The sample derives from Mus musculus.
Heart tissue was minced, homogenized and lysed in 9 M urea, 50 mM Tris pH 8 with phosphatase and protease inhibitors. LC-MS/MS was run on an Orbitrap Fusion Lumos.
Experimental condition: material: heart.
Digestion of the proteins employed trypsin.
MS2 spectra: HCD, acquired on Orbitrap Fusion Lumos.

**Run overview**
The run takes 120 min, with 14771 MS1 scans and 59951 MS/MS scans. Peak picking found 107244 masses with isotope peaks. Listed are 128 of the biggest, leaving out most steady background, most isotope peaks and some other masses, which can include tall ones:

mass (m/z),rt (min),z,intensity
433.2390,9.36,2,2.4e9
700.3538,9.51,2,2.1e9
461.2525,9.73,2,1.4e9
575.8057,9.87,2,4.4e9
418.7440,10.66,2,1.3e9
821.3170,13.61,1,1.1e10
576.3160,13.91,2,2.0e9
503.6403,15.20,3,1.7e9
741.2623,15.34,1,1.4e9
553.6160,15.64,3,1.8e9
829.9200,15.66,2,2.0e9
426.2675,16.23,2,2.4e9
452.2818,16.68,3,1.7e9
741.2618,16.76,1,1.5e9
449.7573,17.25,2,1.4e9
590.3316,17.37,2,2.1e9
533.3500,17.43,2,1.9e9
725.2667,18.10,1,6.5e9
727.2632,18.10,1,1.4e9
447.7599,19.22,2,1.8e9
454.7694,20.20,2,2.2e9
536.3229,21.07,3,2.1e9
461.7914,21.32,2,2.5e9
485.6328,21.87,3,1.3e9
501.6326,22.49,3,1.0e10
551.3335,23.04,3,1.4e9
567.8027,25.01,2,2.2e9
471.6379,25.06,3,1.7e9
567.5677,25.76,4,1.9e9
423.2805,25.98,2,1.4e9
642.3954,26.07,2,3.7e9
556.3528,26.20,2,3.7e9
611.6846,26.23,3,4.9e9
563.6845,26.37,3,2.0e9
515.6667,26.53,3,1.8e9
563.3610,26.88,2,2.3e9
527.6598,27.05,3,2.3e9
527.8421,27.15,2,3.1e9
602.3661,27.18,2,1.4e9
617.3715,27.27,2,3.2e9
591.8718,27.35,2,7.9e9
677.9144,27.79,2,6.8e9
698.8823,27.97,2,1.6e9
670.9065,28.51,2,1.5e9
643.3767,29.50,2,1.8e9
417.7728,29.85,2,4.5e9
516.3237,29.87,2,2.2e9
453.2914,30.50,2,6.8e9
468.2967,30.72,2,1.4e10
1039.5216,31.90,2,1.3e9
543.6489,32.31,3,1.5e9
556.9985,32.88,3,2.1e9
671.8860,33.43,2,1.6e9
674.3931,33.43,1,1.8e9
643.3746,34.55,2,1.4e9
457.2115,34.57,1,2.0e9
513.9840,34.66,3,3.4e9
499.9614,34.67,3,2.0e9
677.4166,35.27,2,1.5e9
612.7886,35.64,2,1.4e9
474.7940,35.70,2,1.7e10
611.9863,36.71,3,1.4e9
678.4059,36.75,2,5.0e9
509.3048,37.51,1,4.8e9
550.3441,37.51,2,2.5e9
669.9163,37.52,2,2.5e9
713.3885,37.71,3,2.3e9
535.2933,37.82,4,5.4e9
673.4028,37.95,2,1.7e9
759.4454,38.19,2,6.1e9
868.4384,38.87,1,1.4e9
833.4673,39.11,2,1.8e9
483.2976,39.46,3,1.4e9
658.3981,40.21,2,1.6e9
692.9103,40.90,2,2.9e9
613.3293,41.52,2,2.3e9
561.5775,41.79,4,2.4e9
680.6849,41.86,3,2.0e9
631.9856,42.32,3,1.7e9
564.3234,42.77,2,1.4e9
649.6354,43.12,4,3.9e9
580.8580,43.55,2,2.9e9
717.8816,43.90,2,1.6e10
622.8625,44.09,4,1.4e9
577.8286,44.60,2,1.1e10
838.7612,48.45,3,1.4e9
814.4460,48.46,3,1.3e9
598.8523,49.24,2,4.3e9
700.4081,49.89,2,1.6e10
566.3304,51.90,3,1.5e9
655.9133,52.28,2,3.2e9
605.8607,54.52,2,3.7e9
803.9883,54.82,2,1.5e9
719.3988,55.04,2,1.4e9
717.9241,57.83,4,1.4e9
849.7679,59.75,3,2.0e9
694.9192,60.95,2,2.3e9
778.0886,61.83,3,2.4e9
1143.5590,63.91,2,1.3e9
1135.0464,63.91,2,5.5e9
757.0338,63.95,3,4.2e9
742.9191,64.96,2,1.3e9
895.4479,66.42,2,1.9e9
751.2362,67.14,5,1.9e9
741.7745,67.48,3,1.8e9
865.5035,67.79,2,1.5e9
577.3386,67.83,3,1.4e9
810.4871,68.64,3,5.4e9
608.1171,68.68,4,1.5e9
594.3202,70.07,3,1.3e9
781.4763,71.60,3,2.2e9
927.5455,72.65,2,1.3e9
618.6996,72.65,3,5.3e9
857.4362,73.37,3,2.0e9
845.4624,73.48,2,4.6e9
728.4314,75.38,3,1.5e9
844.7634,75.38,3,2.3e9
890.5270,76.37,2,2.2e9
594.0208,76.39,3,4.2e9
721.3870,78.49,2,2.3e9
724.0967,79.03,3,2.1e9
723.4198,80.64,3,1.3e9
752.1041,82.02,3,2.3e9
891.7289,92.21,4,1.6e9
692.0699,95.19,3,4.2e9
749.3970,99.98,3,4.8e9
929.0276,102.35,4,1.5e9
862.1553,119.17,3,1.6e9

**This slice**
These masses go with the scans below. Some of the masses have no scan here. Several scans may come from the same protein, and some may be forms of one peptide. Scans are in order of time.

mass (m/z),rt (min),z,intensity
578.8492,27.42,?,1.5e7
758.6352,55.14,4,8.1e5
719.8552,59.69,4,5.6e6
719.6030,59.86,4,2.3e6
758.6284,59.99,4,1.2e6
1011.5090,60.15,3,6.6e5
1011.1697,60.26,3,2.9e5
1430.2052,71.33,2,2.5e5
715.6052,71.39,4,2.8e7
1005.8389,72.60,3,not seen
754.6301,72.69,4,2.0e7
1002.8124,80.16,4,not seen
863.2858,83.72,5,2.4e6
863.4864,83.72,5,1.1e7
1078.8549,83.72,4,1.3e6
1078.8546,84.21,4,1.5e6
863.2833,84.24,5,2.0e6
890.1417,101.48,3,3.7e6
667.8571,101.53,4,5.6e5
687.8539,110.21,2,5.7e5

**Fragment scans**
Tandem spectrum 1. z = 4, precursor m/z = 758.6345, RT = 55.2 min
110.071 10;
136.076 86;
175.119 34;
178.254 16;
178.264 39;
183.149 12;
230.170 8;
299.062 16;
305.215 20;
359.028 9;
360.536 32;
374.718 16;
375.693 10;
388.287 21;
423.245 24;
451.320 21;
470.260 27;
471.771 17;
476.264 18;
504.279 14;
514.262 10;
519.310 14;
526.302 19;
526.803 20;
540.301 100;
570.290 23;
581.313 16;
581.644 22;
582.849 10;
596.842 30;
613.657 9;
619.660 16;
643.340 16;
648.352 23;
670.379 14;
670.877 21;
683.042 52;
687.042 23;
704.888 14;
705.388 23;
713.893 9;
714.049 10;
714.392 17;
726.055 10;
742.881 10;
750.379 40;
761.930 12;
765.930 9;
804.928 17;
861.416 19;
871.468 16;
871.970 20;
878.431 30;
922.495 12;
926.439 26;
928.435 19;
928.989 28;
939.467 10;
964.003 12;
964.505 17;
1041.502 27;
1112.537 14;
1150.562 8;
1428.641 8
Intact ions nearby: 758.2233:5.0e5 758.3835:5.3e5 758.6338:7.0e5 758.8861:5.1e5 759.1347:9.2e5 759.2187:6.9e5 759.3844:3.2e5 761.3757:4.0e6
Fragment ions:
y1+ +R 175.119
y4+ +LTD 504.279
b4++ 374.718
b5++ +P 423.245
b6++ +P 471.771
b7++ +H 540.301
b7+++ 360.536
b8++ +I 596.842
b9++ +F 670.379
b10++ +S 713.893
b10+++ 476.264
b13++ +ISD 871.468
b13+++ 581.313
b15++ +NA 964.003
y6-CH4SO+ 750.379
y8-CH4SO+ 1041.502
y9-CH4SO+ 1112.537
y12-CH4SO+ 1428.641
b10-H2O++ 704.888
imm H 110.071
imm Y 136.076
intact tag 305.215
b13+++ isotope 581.644
b9++ isotope 670.877
b10-H2O++ isotope 705.388
b13++ isotope 871.970
b15++ isotope 964.505
Proposed peptide: (tmtpro)-RSEAPPHIFSISDNAYQYM(ox)LTDR (highly likely, 90%)

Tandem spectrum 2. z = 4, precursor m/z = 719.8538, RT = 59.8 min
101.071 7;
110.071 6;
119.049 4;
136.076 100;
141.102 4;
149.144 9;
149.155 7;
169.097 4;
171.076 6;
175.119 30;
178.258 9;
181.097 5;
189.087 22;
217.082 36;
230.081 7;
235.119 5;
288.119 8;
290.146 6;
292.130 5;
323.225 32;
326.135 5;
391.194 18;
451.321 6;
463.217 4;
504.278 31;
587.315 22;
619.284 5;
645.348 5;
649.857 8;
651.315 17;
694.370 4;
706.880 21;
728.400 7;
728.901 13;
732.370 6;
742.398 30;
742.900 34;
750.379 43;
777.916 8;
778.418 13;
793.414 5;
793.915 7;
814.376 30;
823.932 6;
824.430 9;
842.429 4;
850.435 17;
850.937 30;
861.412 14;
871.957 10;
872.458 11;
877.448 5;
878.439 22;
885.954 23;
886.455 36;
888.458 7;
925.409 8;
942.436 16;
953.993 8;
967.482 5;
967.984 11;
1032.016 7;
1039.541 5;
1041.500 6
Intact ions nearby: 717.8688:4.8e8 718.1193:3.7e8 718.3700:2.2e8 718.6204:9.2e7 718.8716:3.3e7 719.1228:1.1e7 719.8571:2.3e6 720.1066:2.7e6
Fragment ions:
y1+ +R 175.119
y2+ +D 290.146
y3+ +T 391.194
y4+ +L 504.278
y5+ +M(ox) 651.315
y6+ +Y 814.376
y7+ +Q 942.436
b12++ 793.414
b13++ +N 850.435
b14++ +A 885.954
b15++ +Y 967.482
y5-CH4SO+ 587.315
y6-CH4SO+ 750.379
y7-CH4SO+ 878.439
y7-NH3+ 925.409
y8-CH4SO+ 1041.500
b14-NH3++ 877.448
imm Q 101.071
imm H 110.071
imm Y 136.076
b12++ isotope 793.915
b13++ isotope 850.937
b14++ isotope 886.455
b15++ isotope 967.984
Proposed peptide: (tmtpro)-SEAPPHIFSISDNAYQYM(ox)LTDR as its M+1 isotope (highly likely, 90%)

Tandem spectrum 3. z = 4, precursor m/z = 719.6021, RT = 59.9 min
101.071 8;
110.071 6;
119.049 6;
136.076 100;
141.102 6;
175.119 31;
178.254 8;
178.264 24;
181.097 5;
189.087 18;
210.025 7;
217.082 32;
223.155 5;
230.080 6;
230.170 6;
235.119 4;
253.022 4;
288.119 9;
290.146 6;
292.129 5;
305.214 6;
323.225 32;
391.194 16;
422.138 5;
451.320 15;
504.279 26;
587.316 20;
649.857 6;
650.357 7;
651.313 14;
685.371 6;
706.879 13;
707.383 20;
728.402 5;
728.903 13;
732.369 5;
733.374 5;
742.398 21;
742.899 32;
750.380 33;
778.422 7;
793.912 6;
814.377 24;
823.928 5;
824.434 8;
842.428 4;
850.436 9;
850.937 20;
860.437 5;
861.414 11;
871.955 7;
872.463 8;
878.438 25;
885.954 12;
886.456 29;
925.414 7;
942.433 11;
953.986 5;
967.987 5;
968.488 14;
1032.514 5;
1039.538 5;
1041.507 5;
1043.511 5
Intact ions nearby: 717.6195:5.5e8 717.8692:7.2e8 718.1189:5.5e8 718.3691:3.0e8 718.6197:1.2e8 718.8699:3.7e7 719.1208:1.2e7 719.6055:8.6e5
Against scan 1, this peptide measures about 156.13 Da lighter. Recurring here: that scan's y1+ and y4+. Moved by the same mass, divided by the ion's charge: scan 1's b15++ to 885.954 (b14++ here).
Fragment ions:
y1+ +R 175.119
y2+ +D 290.146
y3+ +T 391.194
y4+ +L 504.279
y5+ +M(ox) 651.313
y6+ +Y 814.377
y7+ +Q 942.433
b13++ 850.436
b14++ +A 885.954
y5-CH4SO+ 587.316
y6-CH4SO+ 750.380
y7-CH4SO+ 878.438
y7-NH3+ 925.414
y8-CH4SO+ 1041.507
imm Q 101.071
imm H 110.071
imm Y 136.076
intact tag 305.214
Proposed peptide: (tmtpro)-SEAPPHIFSISDNAYQYM(ox)LTDR (highly likely, 90%)

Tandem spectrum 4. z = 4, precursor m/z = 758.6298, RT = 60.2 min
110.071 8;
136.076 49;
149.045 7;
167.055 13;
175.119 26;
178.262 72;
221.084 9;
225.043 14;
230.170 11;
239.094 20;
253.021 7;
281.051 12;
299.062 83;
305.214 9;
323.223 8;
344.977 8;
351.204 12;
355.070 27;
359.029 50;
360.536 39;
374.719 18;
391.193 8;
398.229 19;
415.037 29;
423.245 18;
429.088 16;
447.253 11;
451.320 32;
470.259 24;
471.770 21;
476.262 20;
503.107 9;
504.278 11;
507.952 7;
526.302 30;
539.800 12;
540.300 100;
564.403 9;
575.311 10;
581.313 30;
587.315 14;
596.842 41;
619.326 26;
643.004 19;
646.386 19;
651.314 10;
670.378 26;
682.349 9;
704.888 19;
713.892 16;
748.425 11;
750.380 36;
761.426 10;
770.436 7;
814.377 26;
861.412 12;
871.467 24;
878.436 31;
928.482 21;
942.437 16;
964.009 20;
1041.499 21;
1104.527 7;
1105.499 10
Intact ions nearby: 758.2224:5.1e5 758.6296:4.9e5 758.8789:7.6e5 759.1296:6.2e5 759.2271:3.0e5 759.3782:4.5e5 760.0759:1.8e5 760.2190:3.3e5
Same precursor as scan 1, but 5 min later. Recurring here: that scan's b9++, b10++, b10+++, b13++, b13+++, b15++, y1+ and y4+.
Fragment ions:
y1+ +R 175.119
y3+ +TD 391.193
y4+ +L 504.278
y5+ +M(ox) 651.314
y6+ +Y 814.377
y7+ +Q 942.437
y8+ +Y 1105.499
b4+ 748.425
b4++ 374.719
b5++ +P 423.245
b6++ +P 471.770
b7++ +H 540.300
b7+++ 360.536
b8++ +I 596.842
b8+++ 398.229
b9++ +F 670.378
b9+++ 447.253
b10++ +S 713.892
b10+++ 476.262
b11++ +I 770.436
b13++ +SD 871.467
b13+++ 581.313
b14++ +N 928.482
b14+++ 619.326
b15++ +A 964.009
b15+++ 643.004
y5-CH4SO+ 587.315
y6-CH4SO+ 750.380
y7-CH4SO+ 878.436
y8-CH4SO+ 1041.499
b10-H2O++ 704.888
b11-H2O++ 761.426
imm H 110.071
imm Y 136.076
intact tag 305.214
Proposed peptide: (tmtpro)-RSEAPPHIFSISDNAYQYM(ox)LTDR (almost certain, 99%)

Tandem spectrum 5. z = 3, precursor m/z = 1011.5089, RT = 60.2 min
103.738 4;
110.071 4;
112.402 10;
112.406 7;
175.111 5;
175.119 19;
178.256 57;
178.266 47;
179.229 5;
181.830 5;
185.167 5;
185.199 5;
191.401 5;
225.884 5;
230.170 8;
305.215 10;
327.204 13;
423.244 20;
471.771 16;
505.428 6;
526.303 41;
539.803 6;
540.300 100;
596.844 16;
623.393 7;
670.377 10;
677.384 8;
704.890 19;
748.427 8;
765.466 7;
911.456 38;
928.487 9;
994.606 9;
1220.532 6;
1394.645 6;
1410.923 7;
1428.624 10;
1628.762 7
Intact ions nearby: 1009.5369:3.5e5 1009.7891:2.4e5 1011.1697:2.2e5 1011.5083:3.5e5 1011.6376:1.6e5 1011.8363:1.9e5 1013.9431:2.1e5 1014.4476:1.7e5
Fragment ions:
y1+ +R 175.119
b4+ 748.427
b5++ +P 423.244
b6++ +P 471.771
b7++ +H 540.300
b8++ +I 596.844
b9++ +F 670.377
b14++ 928.487
y14-CH4SO+ 1628.762
b10-H2O++ 704.890
imm H 110.071
intact tag 305.215
Proposed peptide: (tmtpro)-RSEAPPHIFSISDNAYQYM(ox)LTDR as its M+1 isotope (highly likely, 90%)

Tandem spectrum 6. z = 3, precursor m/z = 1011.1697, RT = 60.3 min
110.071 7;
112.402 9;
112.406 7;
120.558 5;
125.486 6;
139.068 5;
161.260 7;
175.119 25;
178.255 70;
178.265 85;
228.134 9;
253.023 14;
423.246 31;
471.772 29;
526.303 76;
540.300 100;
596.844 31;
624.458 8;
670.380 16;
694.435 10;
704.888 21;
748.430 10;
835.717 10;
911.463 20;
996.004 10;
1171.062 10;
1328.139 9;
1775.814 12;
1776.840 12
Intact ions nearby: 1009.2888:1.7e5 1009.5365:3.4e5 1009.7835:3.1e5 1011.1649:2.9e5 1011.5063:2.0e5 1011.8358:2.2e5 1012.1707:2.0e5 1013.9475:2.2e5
The same neutral mass as scan 4, in a different charge state and at about the same time. Recurring here: scan 4's b4+, b5++, b6++, b7++, b8++, b9++ and y1+.
Fragment ions:
y1+ +R 175.119
b4+ 748.430
b5++ +P 423.246
b6++ +P 471.772
b7++ +H 540.300
b8++ +I 596.844
b9++ +F 670.380
b10-H2O++ 704.888
imm H 110.071
Proposed peptide: (tmtpro)-RSEAPPHIFSISDNAYQYM(ox)LTDR (highly likely, 90%)

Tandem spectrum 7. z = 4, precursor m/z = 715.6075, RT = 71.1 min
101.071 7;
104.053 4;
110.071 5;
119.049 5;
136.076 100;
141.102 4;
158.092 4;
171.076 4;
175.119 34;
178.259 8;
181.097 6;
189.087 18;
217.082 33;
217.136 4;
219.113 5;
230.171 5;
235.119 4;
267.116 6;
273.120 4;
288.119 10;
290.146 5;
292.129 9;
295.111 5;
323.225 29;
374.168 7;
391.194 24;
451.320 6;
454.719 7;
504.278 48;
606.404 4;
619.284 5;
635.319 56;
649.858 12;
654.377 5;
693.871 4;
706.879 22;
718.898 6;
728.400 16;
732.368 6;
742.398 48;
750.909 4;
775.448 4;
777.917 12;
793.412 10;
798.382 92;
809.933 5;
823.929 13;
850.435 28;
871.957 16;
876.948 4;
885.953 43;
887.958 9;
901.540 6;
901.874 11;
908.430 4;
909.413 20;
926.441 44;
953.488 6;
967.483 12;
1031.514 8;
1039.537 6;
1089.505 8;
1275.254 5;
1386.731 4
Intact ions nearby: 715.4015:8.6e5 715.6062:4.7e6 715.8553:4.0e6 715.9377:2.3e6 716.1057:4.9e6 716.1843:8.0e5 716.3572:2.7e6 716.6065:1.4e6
Relative to scan 3, this peptide measures about 15.98 Da lighter. Recurring here: scan 3's b13++, b14++, y1+, y2+, y3+ and y4+. Moved by the same mass: scan 3's y6+ to 798.382, y7+ to 926.441.
Fragment ions:
y1+ +R 175.119
y2+ +D 290.146
y3+ +T 391.194
y4+ +L 504.278
y5+ +M 635.319
y6+ +Y 798.382
y7+ +Q 926.441
y8+ +Y 1089.505
b12++ 793.412
b13++ +N 850.435
b14++ +A 885.953
b15++ +Y 967.483
b16++ +Q 1031.514
y1-NH3+ 158.092
y2-NH3+ 273.120
y3-NH3+ 374.168
y7-H2O+ 908.430
y7-NH3+ 909.413
y7-H2O++ 454.719
b14-H2O++ 876.948
int TD-CO 189.087
int TD 217.082
int PH 235.119
int YM-CO 267.116
int YQ 292.129
int YM 295.111
imm Q 101.071
imm M 104.053
imm H 110.071
imm Y 136.076
Proposed peptide: (tmtpro)-SEAPPHIFSISDNAYQYMLTDR (highly likely, 90%)

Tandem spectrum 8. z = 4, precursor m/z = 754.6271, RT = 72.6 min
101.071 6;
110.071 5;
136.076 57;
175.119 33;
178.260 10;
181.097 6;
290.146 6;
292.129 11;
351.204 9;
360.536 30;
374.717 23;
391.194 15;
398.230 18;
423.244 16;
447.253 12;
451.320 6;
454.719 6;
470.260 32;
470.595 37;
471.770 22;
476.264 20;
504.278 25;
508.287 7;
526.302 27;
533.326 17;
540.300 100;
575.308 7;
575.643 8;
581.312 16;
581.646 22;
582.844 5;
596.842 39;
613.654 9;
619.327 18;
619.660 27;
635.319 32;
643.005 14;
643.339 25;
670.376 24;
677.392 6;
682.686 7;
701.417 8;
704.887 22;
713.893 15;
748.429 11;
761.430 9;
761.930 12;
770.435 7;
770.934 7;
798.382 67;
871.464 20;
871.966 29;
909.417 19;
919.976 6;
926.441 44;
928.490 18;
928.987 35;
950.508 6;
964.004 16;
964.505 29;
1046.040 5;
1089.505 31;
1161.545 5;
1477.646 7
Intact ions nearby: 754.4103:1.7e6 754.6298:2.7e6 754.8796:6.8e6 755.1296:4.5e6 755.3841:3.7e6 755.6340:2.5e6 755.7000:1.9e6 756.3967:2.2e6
Compared with scan 6, this peptide measures about 16.01 Da lighter. Recurring here: that scan's b4+, b5++, b6++, b7++, b8++, b9++ and y1+.
Fragment ions:
y1+ +R 175.119
y2+ +D 290.146
y3+ +T 391.194
y4+ +L 504.278
y5+ +M 635.319
y6+ +Y 798.382
y7+ +Q 926.441
y8+ +Y 1089.505
b3+ +(tmtpro)-RSE 677.392
b4+ +A 748.429
b4++ 374.717
b5++ +P 423.244
b6++ +P 471.770
b7++ +H 540.300
b7+++ 360.536
b8++ +I 596.842
b8+++ 398.230
b9++ +F 670.376
b9+++ 447.253
b10++ +S 713.893
b10+++ 476.264
b11++ +I 770.435
b13++ +SD 871.464
b13+++ 581.312
b14++ +N 928.490
b14+++ 619.327
b15++ +A 964.004
b15+++ 643.005
y7-NH3+ 909.417
y7-H2O++ 454.719
y20-NH3++ 1161.545
b10-H2O++ 704.887
b11-H2O++ 761.430
b14-NH3++ 919.976
int YQ 292.129
imm Q 101.071
imm H 110.071
imm Y 136.076
b13+++ isotope 581.646
b14+++ isotope 619.660
b15+++ isotope 643.339
b11-H2O++ isotope 761.930
b11++ isotope 770.934
b13++ isotope 871.966
b14++ isotope 928.987
b15++ isotope 964.505
Proposed peptide: (tmtpro)-RSEAPPHIFSISDNAYQYMLTDR (almost certain, 99%)

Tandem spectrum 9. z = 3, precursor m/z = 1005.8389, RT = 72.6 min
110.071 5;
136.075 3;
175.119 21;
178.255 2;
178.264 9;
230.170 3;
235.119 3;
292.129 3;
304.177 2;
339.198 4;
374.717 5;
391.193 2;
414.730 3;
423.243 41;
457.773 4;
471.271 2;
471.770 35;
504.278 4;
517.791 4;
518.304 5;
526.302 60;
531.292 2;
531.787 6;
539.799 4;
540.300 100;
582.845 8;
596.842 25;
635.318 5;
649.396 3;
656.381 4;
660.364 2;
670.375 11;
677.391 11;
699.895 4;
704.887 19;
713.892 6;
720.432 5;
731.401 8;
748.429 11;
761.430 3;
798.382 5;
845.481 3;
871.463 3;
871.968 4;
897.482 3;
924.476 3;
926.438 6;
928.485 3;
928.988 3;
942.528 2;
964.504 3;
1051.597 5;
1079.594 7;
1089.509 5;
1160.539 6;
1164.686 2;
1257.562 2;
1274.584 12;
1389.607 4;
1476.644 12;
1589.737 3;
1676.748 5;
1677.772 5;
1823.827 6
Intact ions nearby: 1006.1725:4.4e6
The same neutral mass as scan 8, at another charge and at about the same time. Shared peaks include scan 8's b14++, y1+, y3+, y4+, y5+, y6+, y7+ and y8+.
Fragment ions:
y1+ +R 175.119
y3+ +TD 391.193
y4+ +L 504.278
y5+ +M 635.318
y6+ +Y 798.382
y7+ +Q 926.438
y8+ +Y 1089.509
y9+ +A 1160.539
y10+ +N 1274.584
y11+ +D 1389.607
y12+ +S 1476.644
y13+ +I 1589.737
y14+ +S 1676.748
y15+ +F 1823.827
b3+ +(tmtpro)-RSE 677.391
b3++ 339.198
b4+ +A 748.429
b4++ 374.717
b5+ +P 845.481
b5++ 423.243
b6+ +P 942.528
b6++ 471.770
b7+ +H 1079.594
b7++ 540.300
b8++ +I 596.842
b9++ +F 670.375
b10++ +S 713.892
b13++ +ISD 871.463
b14++ +N 928.485
y10-NH3+ 1257.562
b3-NH3+ 660.364
b4-NH3+ 731.401
b5-NH3++ 414.730
b7-H2O++ 531.292
b7-NH3++ 531.787
b10-H2O++ 704.887
b11-H2O++ 761.430
a3+ 649.396
a4+ 720.432
a7+ 1051.597
int PH 235.119
int YQ 292.129
imm H 110.071
imm Y 136.075
b13++ isotope 871.968
b14++ isotope 928.988
Proposed peptide: (tmtpro)-RSEAPPHIFSISDNAYQYMLTDR (almost certain, 99%)

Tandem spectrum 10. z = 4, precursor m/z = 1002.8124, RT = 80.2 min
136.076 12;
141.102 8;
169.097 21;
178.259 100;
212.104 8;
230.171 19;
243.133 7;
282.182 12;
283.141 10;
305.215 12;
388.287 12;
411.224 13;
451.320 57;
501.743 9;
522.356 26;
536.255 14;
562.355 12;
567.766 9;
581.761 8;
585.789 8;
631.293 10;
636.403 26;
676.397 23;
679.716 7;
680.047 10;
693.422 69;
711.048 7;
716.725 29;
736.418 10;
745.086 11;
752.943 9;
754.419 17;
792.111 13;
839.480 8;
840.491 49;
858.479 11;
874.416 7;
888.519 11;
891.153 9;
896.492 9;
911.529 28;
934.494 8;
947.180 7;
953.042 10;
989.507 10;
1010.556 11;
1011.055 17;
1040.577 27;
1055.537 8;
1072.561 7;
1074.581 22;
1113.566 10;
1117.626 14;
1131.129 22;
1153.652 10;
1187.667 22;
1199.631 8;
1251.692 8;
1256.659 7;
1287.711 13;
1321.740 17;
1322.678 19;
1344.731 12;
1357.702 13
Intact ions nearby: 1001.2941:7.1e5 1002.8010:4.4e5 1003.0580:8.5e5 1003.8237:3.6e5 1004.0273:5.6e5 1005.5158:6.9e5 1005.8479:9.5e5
Fragment ions:
y1+ +K(tmtpro) 451.320
y2+ +A 522.356
y3+ +N 636.403
y4+ +G 693.422
y5+ +F 840.491
y6+ +A 911.529
y7+ +E 1040.577
y8+ +L 1153.652
y10+ +PA 1321.740
b2+ +K(tmtpro)E 562.355
b3+ +N 676.397
b7+ 1072.561
b8++ +K(tmtpro) 752.943
b11++ +GTL 888.519
b12++ +E 953.042
b13++ +D 1010.556
b14++ +Q 1074.581
b14+++ 716.725
b15++ +I 1131.129
b15+++ 754.419
b16++ +I 1187.667
b16+++ 792.111
b17++ +Q 1251.692
b18+++ +A 858.479
b19+++ +N 896.492
b7-NH3+ 1055.537
int PA-CO 141.102
int PA 169.097
int NP 212.104
int LE 243.133
int PAL 282.182
int PNA 283.141
int PALE 411.224
intact tag 305.215
b13++ isotope 1011.055
Proposed peptide: K(tmtpro)ENPNANK(tmtpro)GTLEDQIIQANPALEAFGNAK(tmtpro) (more likely than not, 70%); (tmtpro)-KENPNANK(tmtpro)GTLEDQIIQANPALEAFGNAK(tmtpro) (less likely, 20%)

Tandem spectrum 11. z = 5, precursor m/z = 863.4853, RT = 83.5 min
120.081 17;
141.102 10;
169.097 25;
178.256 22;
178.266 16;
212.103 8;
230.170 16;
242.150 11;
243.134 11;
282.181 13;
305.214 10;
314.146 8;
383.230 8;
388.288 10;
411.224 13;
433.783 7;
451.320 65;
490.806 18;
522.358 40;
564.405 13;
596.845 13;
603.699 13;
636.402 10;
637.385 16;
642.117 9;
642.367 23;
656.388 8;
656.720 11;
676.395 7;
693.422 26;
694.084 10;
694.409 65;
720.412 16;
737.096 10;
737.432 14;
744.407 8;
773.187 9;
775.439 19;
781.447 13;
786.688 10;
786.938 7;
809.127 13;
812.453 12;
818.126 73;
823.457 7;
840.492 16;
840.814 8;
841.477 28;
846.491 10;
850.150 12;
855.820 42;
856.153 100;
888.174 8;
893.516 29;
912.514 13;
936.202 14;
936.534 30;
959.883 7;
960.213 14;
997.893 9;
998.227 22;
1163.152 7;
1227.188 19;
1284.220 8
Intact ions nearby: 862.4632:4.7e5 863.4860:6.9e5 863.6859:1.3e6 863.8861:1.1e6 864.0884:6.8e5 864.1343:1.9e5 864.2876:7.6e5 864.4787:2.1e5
Fragment ions:
y1+ +K(tmtpro) 451.320
y2+ +A 522.358
y3+ +N 636.402
y4+ +G 693.422
y5+ +F 840.492
b2++ +(tmtpro)-K(tmtpro)E 433.783
b3++ +N 490.806
b5++ +PN(deam) 596.845
b10+++ 656.720
b11+++ +L 694.409
b12+++ +E 737.432
b13++ +D 1163.152
b14++ +Q 1227.188
b15+++ +I 856.153
b17+++ +IQ 936.534
b18+++ +A 960.213
b19+++ +N 998.227
y4-NH3+ 676.395
y5-NH3+ 823.457
int PA-CO 141.102
int PA 169.097
int NP 212.103
int QI 242.150
int LE 243.134
int PAL 282.181
int QAN 314.146
int PALE 411.224
imm F 120.081
intact tag 305.214
Proposed peptide: (tmtpro)-K(tmtpro)ENPN(deam)ANK(tmtpro)GTLEDQIIQANPALEAFGNAK(tmtpro) (more likely than not, 80%); (tmtpro)-K(tmtpro)ENPNANK(tmtpro)GTLEDQIIQANPALEAFGN(deam)AK(tmtpro) (less likely, 10%)

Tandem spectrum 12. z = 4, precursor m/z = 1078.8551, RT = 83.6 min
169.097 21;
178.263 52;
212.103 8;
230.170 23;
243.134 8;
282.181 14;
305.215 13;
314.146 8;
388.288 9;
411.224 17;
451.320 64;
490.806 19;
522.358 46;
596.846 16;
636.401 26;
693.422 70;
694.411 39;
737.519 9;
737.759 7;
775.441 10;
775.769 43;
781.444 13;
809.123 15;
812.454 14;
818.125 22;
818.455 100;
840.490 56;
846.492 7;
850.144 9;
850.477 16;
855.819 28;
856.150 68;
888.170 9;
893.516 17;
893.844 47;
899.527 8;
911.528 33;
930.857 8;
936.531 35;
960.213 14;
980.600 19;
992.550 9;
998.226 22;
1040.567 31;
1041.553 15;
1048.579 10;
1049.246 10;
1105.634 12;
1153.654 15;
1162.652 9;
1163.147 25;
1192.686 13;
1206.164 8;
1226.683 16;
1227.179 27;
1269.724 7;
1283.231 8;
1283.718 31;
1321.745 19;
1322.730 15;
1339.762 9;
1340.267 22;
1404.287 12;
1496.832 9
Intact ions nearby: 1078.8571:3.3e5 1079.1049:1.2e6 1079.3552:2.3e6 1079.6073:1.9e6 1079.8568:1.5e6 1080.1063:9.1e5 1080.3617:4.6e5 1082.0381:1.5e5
Fragment ions:
y1+ +K(tmtpro) 451.320
y2+ +A 522.358
y3+ +N 636.401
y4+ +G 693.422
y5+ +F 840.490
y6+ +A 911.528
y7+ +E 1040.567
y8+ +L 1153.654
y10+ +PA 1321.745
b1+ +(tmtpro)-K(tmtpro) 737.519
b3+ +EN 980.600
b3++ 490.806
b13++ 1162.652
b13+++ 775.441
b14++ +Q 1226.683
b14+++ 818.125
b15++ +I 1283.231
b15+++ 855.819
b16++ +I 1339.762
b16+++ 893.516
int PAL 282.181
int QAN 314.146
int PALE 411.224
intact tag 305.215
b15+++ isotope 856.150
b16+++ isotope 893.844
b14++ isotope 1227.179
b16++ isotope 1340.267
Proposed peptide: (tmtpro)-K(tmtpro)ENPNANK(tmtpro)GTLEDQIIQANPALEAFGNAK(tmtpro) (almost certain, 99%)

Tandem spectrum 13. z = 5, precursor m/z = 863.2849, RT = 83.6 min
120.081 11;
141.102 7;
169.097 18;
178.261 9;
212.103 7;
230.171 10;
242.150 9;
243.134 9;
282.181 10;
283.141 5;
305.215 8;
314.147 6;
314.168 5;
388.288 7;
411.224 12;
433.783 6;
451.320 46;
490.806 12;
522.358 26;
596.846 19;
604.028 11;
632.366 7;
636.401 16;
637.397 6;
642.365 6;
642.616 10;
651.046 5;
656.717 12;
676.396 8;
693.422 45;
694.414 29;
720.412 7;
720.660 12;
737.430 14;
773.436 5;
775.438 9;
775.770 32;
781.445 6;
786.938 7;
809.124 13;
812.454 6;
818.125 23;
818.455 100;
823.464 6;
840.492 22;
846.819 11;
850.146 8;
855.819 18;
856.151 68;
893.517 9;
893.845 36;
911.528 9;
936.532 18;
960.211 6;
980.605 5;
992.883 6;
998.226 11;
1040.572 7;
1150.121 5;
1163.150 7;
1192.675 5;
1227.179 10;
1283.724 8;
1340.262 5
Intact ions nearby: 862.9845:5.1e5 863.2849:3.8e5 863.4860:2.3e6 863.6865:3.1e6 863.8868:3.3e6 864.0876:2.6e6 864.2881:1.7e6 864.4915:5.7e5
Same neutral mass as scan 12, in a different charge state and at about the same time. Shared peaks include that scan's b16+++, y1+, y2+, y3+, y4+, y5+, y6+ and y7+.
Fragment ions:
y1+ +K(tmtpro) 451.320
y2+ +A 522.358
y3+ +N 636.401
y4+ +G 693.422
y5+ +F 840.492
y6+ +A 911.528
y7+ +E 1040.572
b2++ +(tmtpro)-K(tmtpro)E 433.783
b3+ +N 980.605
b3++ 490.806
b13+++ 775.438
b14+++ +Q 818.125
b15+++ +I 855.819
b16+++ +I 893.517
y4-NH3+ 676.396
y5-NH3+ 823.464
int PAL 282.181
int PNA 283.141
int QAN 314.147
int PALE 411.224
imm F 120.081
intact tag 305.215
Proposed peptide: (tmtpro)-K(tmtpro)ENPNANK(tmtpro)GTLEDQIIQANPALEAFGNAK(tmtpro) (highly likely, 90%)

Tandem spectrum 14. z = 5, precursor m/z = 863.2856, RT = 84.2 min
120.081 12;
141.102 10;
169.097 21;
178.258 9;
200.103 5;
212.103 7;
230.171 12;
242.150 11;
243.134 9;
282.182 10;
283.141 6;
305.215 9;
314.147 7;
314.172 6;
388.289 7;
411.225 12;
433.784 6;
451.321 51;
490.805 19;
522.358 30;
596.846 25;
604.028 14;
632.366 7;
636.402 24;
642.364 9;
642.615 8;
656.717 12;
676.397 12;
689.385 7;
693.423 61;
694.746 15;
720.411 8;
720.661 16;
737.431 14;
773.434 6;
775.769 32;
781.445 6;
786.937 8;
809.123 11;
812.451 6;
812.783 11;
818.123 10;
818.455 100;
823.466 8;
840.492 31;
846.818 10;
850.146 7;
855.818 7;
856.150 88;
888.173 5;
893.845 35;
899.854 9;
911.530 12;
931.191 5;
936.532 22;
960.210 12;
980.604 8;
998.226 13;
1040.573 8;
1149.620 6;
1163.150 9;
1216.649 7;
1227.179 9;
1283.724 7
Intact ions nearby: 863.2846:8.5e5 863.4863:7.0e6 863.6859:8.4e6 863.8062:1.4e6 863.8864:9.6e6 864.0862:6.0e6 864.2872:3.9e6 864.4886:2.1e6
The same neutral mass as scan 12, at another charge. The peaks in common include scan 12's b15+++, y1+, y2+, y3+, y4+, y5+, y6+ and y7+.
Fragment ions:
y1+ +K(tmtpro) 451.321
y2+ +A 522.358
y3+ +N 636.402
y4+ +G 693.423
y5+ +F 840.492
y6+ +A 911.530
y7+ +E 1040.573
y27+++ 1149.620
b2++ +(tmtpro)-K(tmtpro)E 433.784
b3+ +N 980.604
b3++ 490.805
b14+++ 818.123
b15+++ +I 855.818
y4-NH3+ 676.397
y5-NH3+ 823.466
int PAL 282.182
int PNA 283.141
int QAN 314.147
int ALE 314.172
int PALE 411.225
imm F 120.081
intact tag 305.215
Proposed peptide: (tmtpro)-K(tmtpro)ENPNANK(tmtpro)GTLEDQIIQANPALEAFGNAK(tmtpro) (highly likely, 90%)

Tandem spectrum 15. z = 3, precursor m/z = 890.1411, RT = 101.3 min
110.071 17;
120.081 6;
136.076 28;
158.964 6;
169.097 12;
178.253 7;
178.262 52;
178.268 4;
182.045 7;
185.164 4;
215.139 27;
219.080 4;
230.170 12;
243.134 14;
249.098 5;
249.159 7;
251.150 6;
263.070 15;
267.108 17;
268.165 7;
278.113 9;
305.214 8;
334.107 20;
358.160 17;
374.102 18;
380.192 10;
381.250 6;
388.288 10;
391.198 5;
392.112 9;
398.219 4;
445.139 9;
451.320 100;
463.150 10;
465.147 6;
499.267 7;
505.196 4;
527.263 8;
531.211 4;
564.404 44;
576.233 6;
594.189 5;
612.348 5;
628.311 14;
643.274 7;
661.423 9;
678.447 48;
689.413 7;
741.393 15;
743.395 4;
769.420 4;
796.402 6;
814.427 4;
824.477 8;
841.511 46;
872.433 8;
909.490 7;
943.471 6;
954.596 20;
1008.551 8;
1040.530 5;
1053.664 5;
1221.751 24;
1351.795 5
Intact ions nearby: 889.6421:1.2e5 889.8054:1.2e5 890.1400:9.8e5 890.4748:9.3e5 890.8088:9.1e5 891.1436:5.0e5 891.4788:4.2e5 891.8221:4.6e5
Fragment ions:
y1+ +K(tmtpro) 451.320
y2+ +L 564.404
y3+ +N 678.447
y4+ +Y 841.511
y5+ +L 954.596
y6+ +V 1053.664
y8+ +PA 1221.751
b2+ +IE 243.134
b3+ +D 358.160
b4+ +M(ox) 505.196
b5+ +A 576.233
y3-NH3+ 661.423
y4-NH3+ 824.477
b6-CH4SO+ 643.274
a2+ 215.139
int PA 169.097
int M(ox)A 219.080
int HE-H2O 249.098
int LH 251.150
int DM(ox) 263.070
int HE 267.108
int PAV 268.165
int YN 278.113
int DM(ox)A 334.107
int EDM(ox)-H2O 374.102
int LHE 380.192
int PAVL 381.250
int LYN 391.198
int EDM(ox) 392.112
int FLH 398.219
int EDM(ox)A 463.150
int DM(ox)AM 465.147
int TFLH 499.267
int FLHE 527.263
imm H 110.071
imm F 120.081
imm Y 136.076
intact tag 305.214
Proposed peptide: IEDM(ox)AMLTFLHEPAVLYNLK(tmtpro) (almost certain, 98%)

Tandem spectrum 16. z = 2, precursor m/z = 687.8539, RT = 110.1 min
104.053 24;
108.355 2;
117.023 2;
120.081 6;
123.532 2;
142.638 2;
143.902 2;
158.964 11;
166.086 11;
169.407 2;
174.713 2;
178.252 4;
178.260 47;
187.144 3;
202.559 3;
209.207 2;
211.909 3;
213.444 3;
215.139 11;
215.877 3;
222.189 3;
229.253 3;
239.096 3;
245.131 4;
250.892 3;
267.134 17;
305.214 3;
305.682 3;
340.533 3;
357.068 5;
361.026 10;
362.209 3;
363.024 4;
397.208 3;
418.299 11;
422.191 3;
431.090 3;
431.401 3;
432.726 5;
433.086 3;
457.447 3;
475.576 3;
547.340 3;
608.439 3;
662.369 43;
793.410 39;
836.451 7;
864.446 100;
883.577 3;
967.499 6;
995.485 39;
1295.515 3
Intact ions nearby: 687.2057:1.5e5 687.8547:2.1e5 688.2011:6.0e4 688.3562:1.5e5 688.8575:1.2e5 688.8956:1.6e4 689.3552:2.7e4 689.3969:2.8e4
Fragment ions:
y1+ +F 166.086
y2+ +T 267.134
b1+ +(tmtpro)-I 418.299
b2+ +E 547.340
b3+ +D 662.369
b4+ +M 793.410
b5+ +A 864.446
b6+ +M 995.485
y3-H2O+ 362.209
a5+ 836.451
a6+ 967.499
int LT-CO 187.144
int LT 215.139
int ML 245.131
imm M 104.053
imm F 120.081
intact tag 305.214
Proposed peptide: (tmtpro)-IEDMAMLTF (almost certain, 99%)

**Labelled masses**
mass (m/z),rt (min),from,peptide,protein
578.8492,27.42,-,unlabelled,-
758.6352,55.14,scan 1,(tmtpro)-RSEAPPHIFSISDNAYQYM(ox)LTDR,Myh6 (or a close relative)
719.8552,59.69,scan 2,(tmtpro)-SEAPPHIFSISDNAYQYM(ox)LTDR as its M+1 isotope,Myh6 (or a close relative)
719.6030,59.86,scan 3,(tmtpro)-SEAPPHIFSISDNAYQYM(ox)LTDR,Myh6 (or a close relative)
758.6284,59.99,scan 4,(tmtpro)-RSEAPPHIFSISDNAYQYM(ox)LTDR,Myh6 (or a close relative)
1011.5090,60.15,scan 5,(tmtpro)-RSEAPPHIFSISDNAYQYM(ox)LTDR as its M+1 isotope,Myh6 (or a close relative)
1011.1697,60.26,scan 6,(tmtpro)-RSEAPPHIFSISDNAYQYM(ox)LTDR,Myh6 (or a close relative)
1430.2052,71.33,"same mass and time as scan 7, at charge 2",(tmtpro)-SEAPPHIFSISDNAYQYMLTDR,Myh6 (or a close relative)
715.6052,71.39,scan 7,(tmtpro)-SEAPPHIFSISDNAYQYMLTDR,Myh6 (or a close relative)
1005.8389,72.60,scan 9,(tmtpro)-RSEAPPHIFSISDNAYQYMLTDR,Myh6 (or a close relative)
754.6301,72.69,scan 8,(tmtpro)-RSEAPPHIFSISDNAYQYMLTDR,Myh6 (or a close relative)
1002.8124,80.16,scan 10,K(tmtpro)ENPNANK(tmtpro)GTLEDQIIQANPALEAFGNAK(tmtpro) (site uncertain),Myh6
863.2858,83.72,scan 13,(tmtpro)-K(tmtpro)ENPNANK(tmtpro)GTLEDQIIQANPALEAFGNAK(tmtpro),Myh6
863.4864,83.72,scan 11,(tmtpro)-K(tmtpro)ENPN(deam)ANK(tmtpro)GTLEDQIIQANPALEAFGNAK(tmtpro) (site uncertain),Myh6
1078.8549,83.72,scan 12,(tmtpro)-K(tmtpro)ENPNANK(tmtpro)GTLEDQIIQANPALEAFGNAK(tmtpro),Myh6
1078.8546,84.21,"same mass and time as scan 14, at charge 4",(tmtpro)-K(tmtpro)ENPNANK(tmtpro)GTLEDQIIQANPALEAFGNAK(tmtpro),Myh6
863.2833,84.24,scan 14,(tmtpro)-K(tmtpro)ENPNANK(tmtpro)GTLEDQIIQANPALEAFGNAK(tmtpro),Myh6
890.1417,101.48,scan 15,IEDM(ox)AMLTFLHEPAVLYNLK(tmtpro),Myh6 (or a close relative)
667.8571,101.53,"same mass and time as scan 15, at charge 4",IEDM(ox)AMLTFLHEPAVLYNLK(tmtpro),Myh6 (or a close relative)
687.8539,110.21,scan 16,(tmtpro)-IEDMAMLTF,Myh6 (or a close relative)

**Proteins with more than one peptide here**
- Scans 1, 2, 3, 4, 5, 6, 7, 8, 9, 10, 11, 12, 13, 14, 15 and 16: 5 peptides of Myosin-6 (Myh6, Q02566). These scans cover residues 87-106, 147-169 and 207-235 of its 1938 residues. 4 of the peptides could also come from a close relative.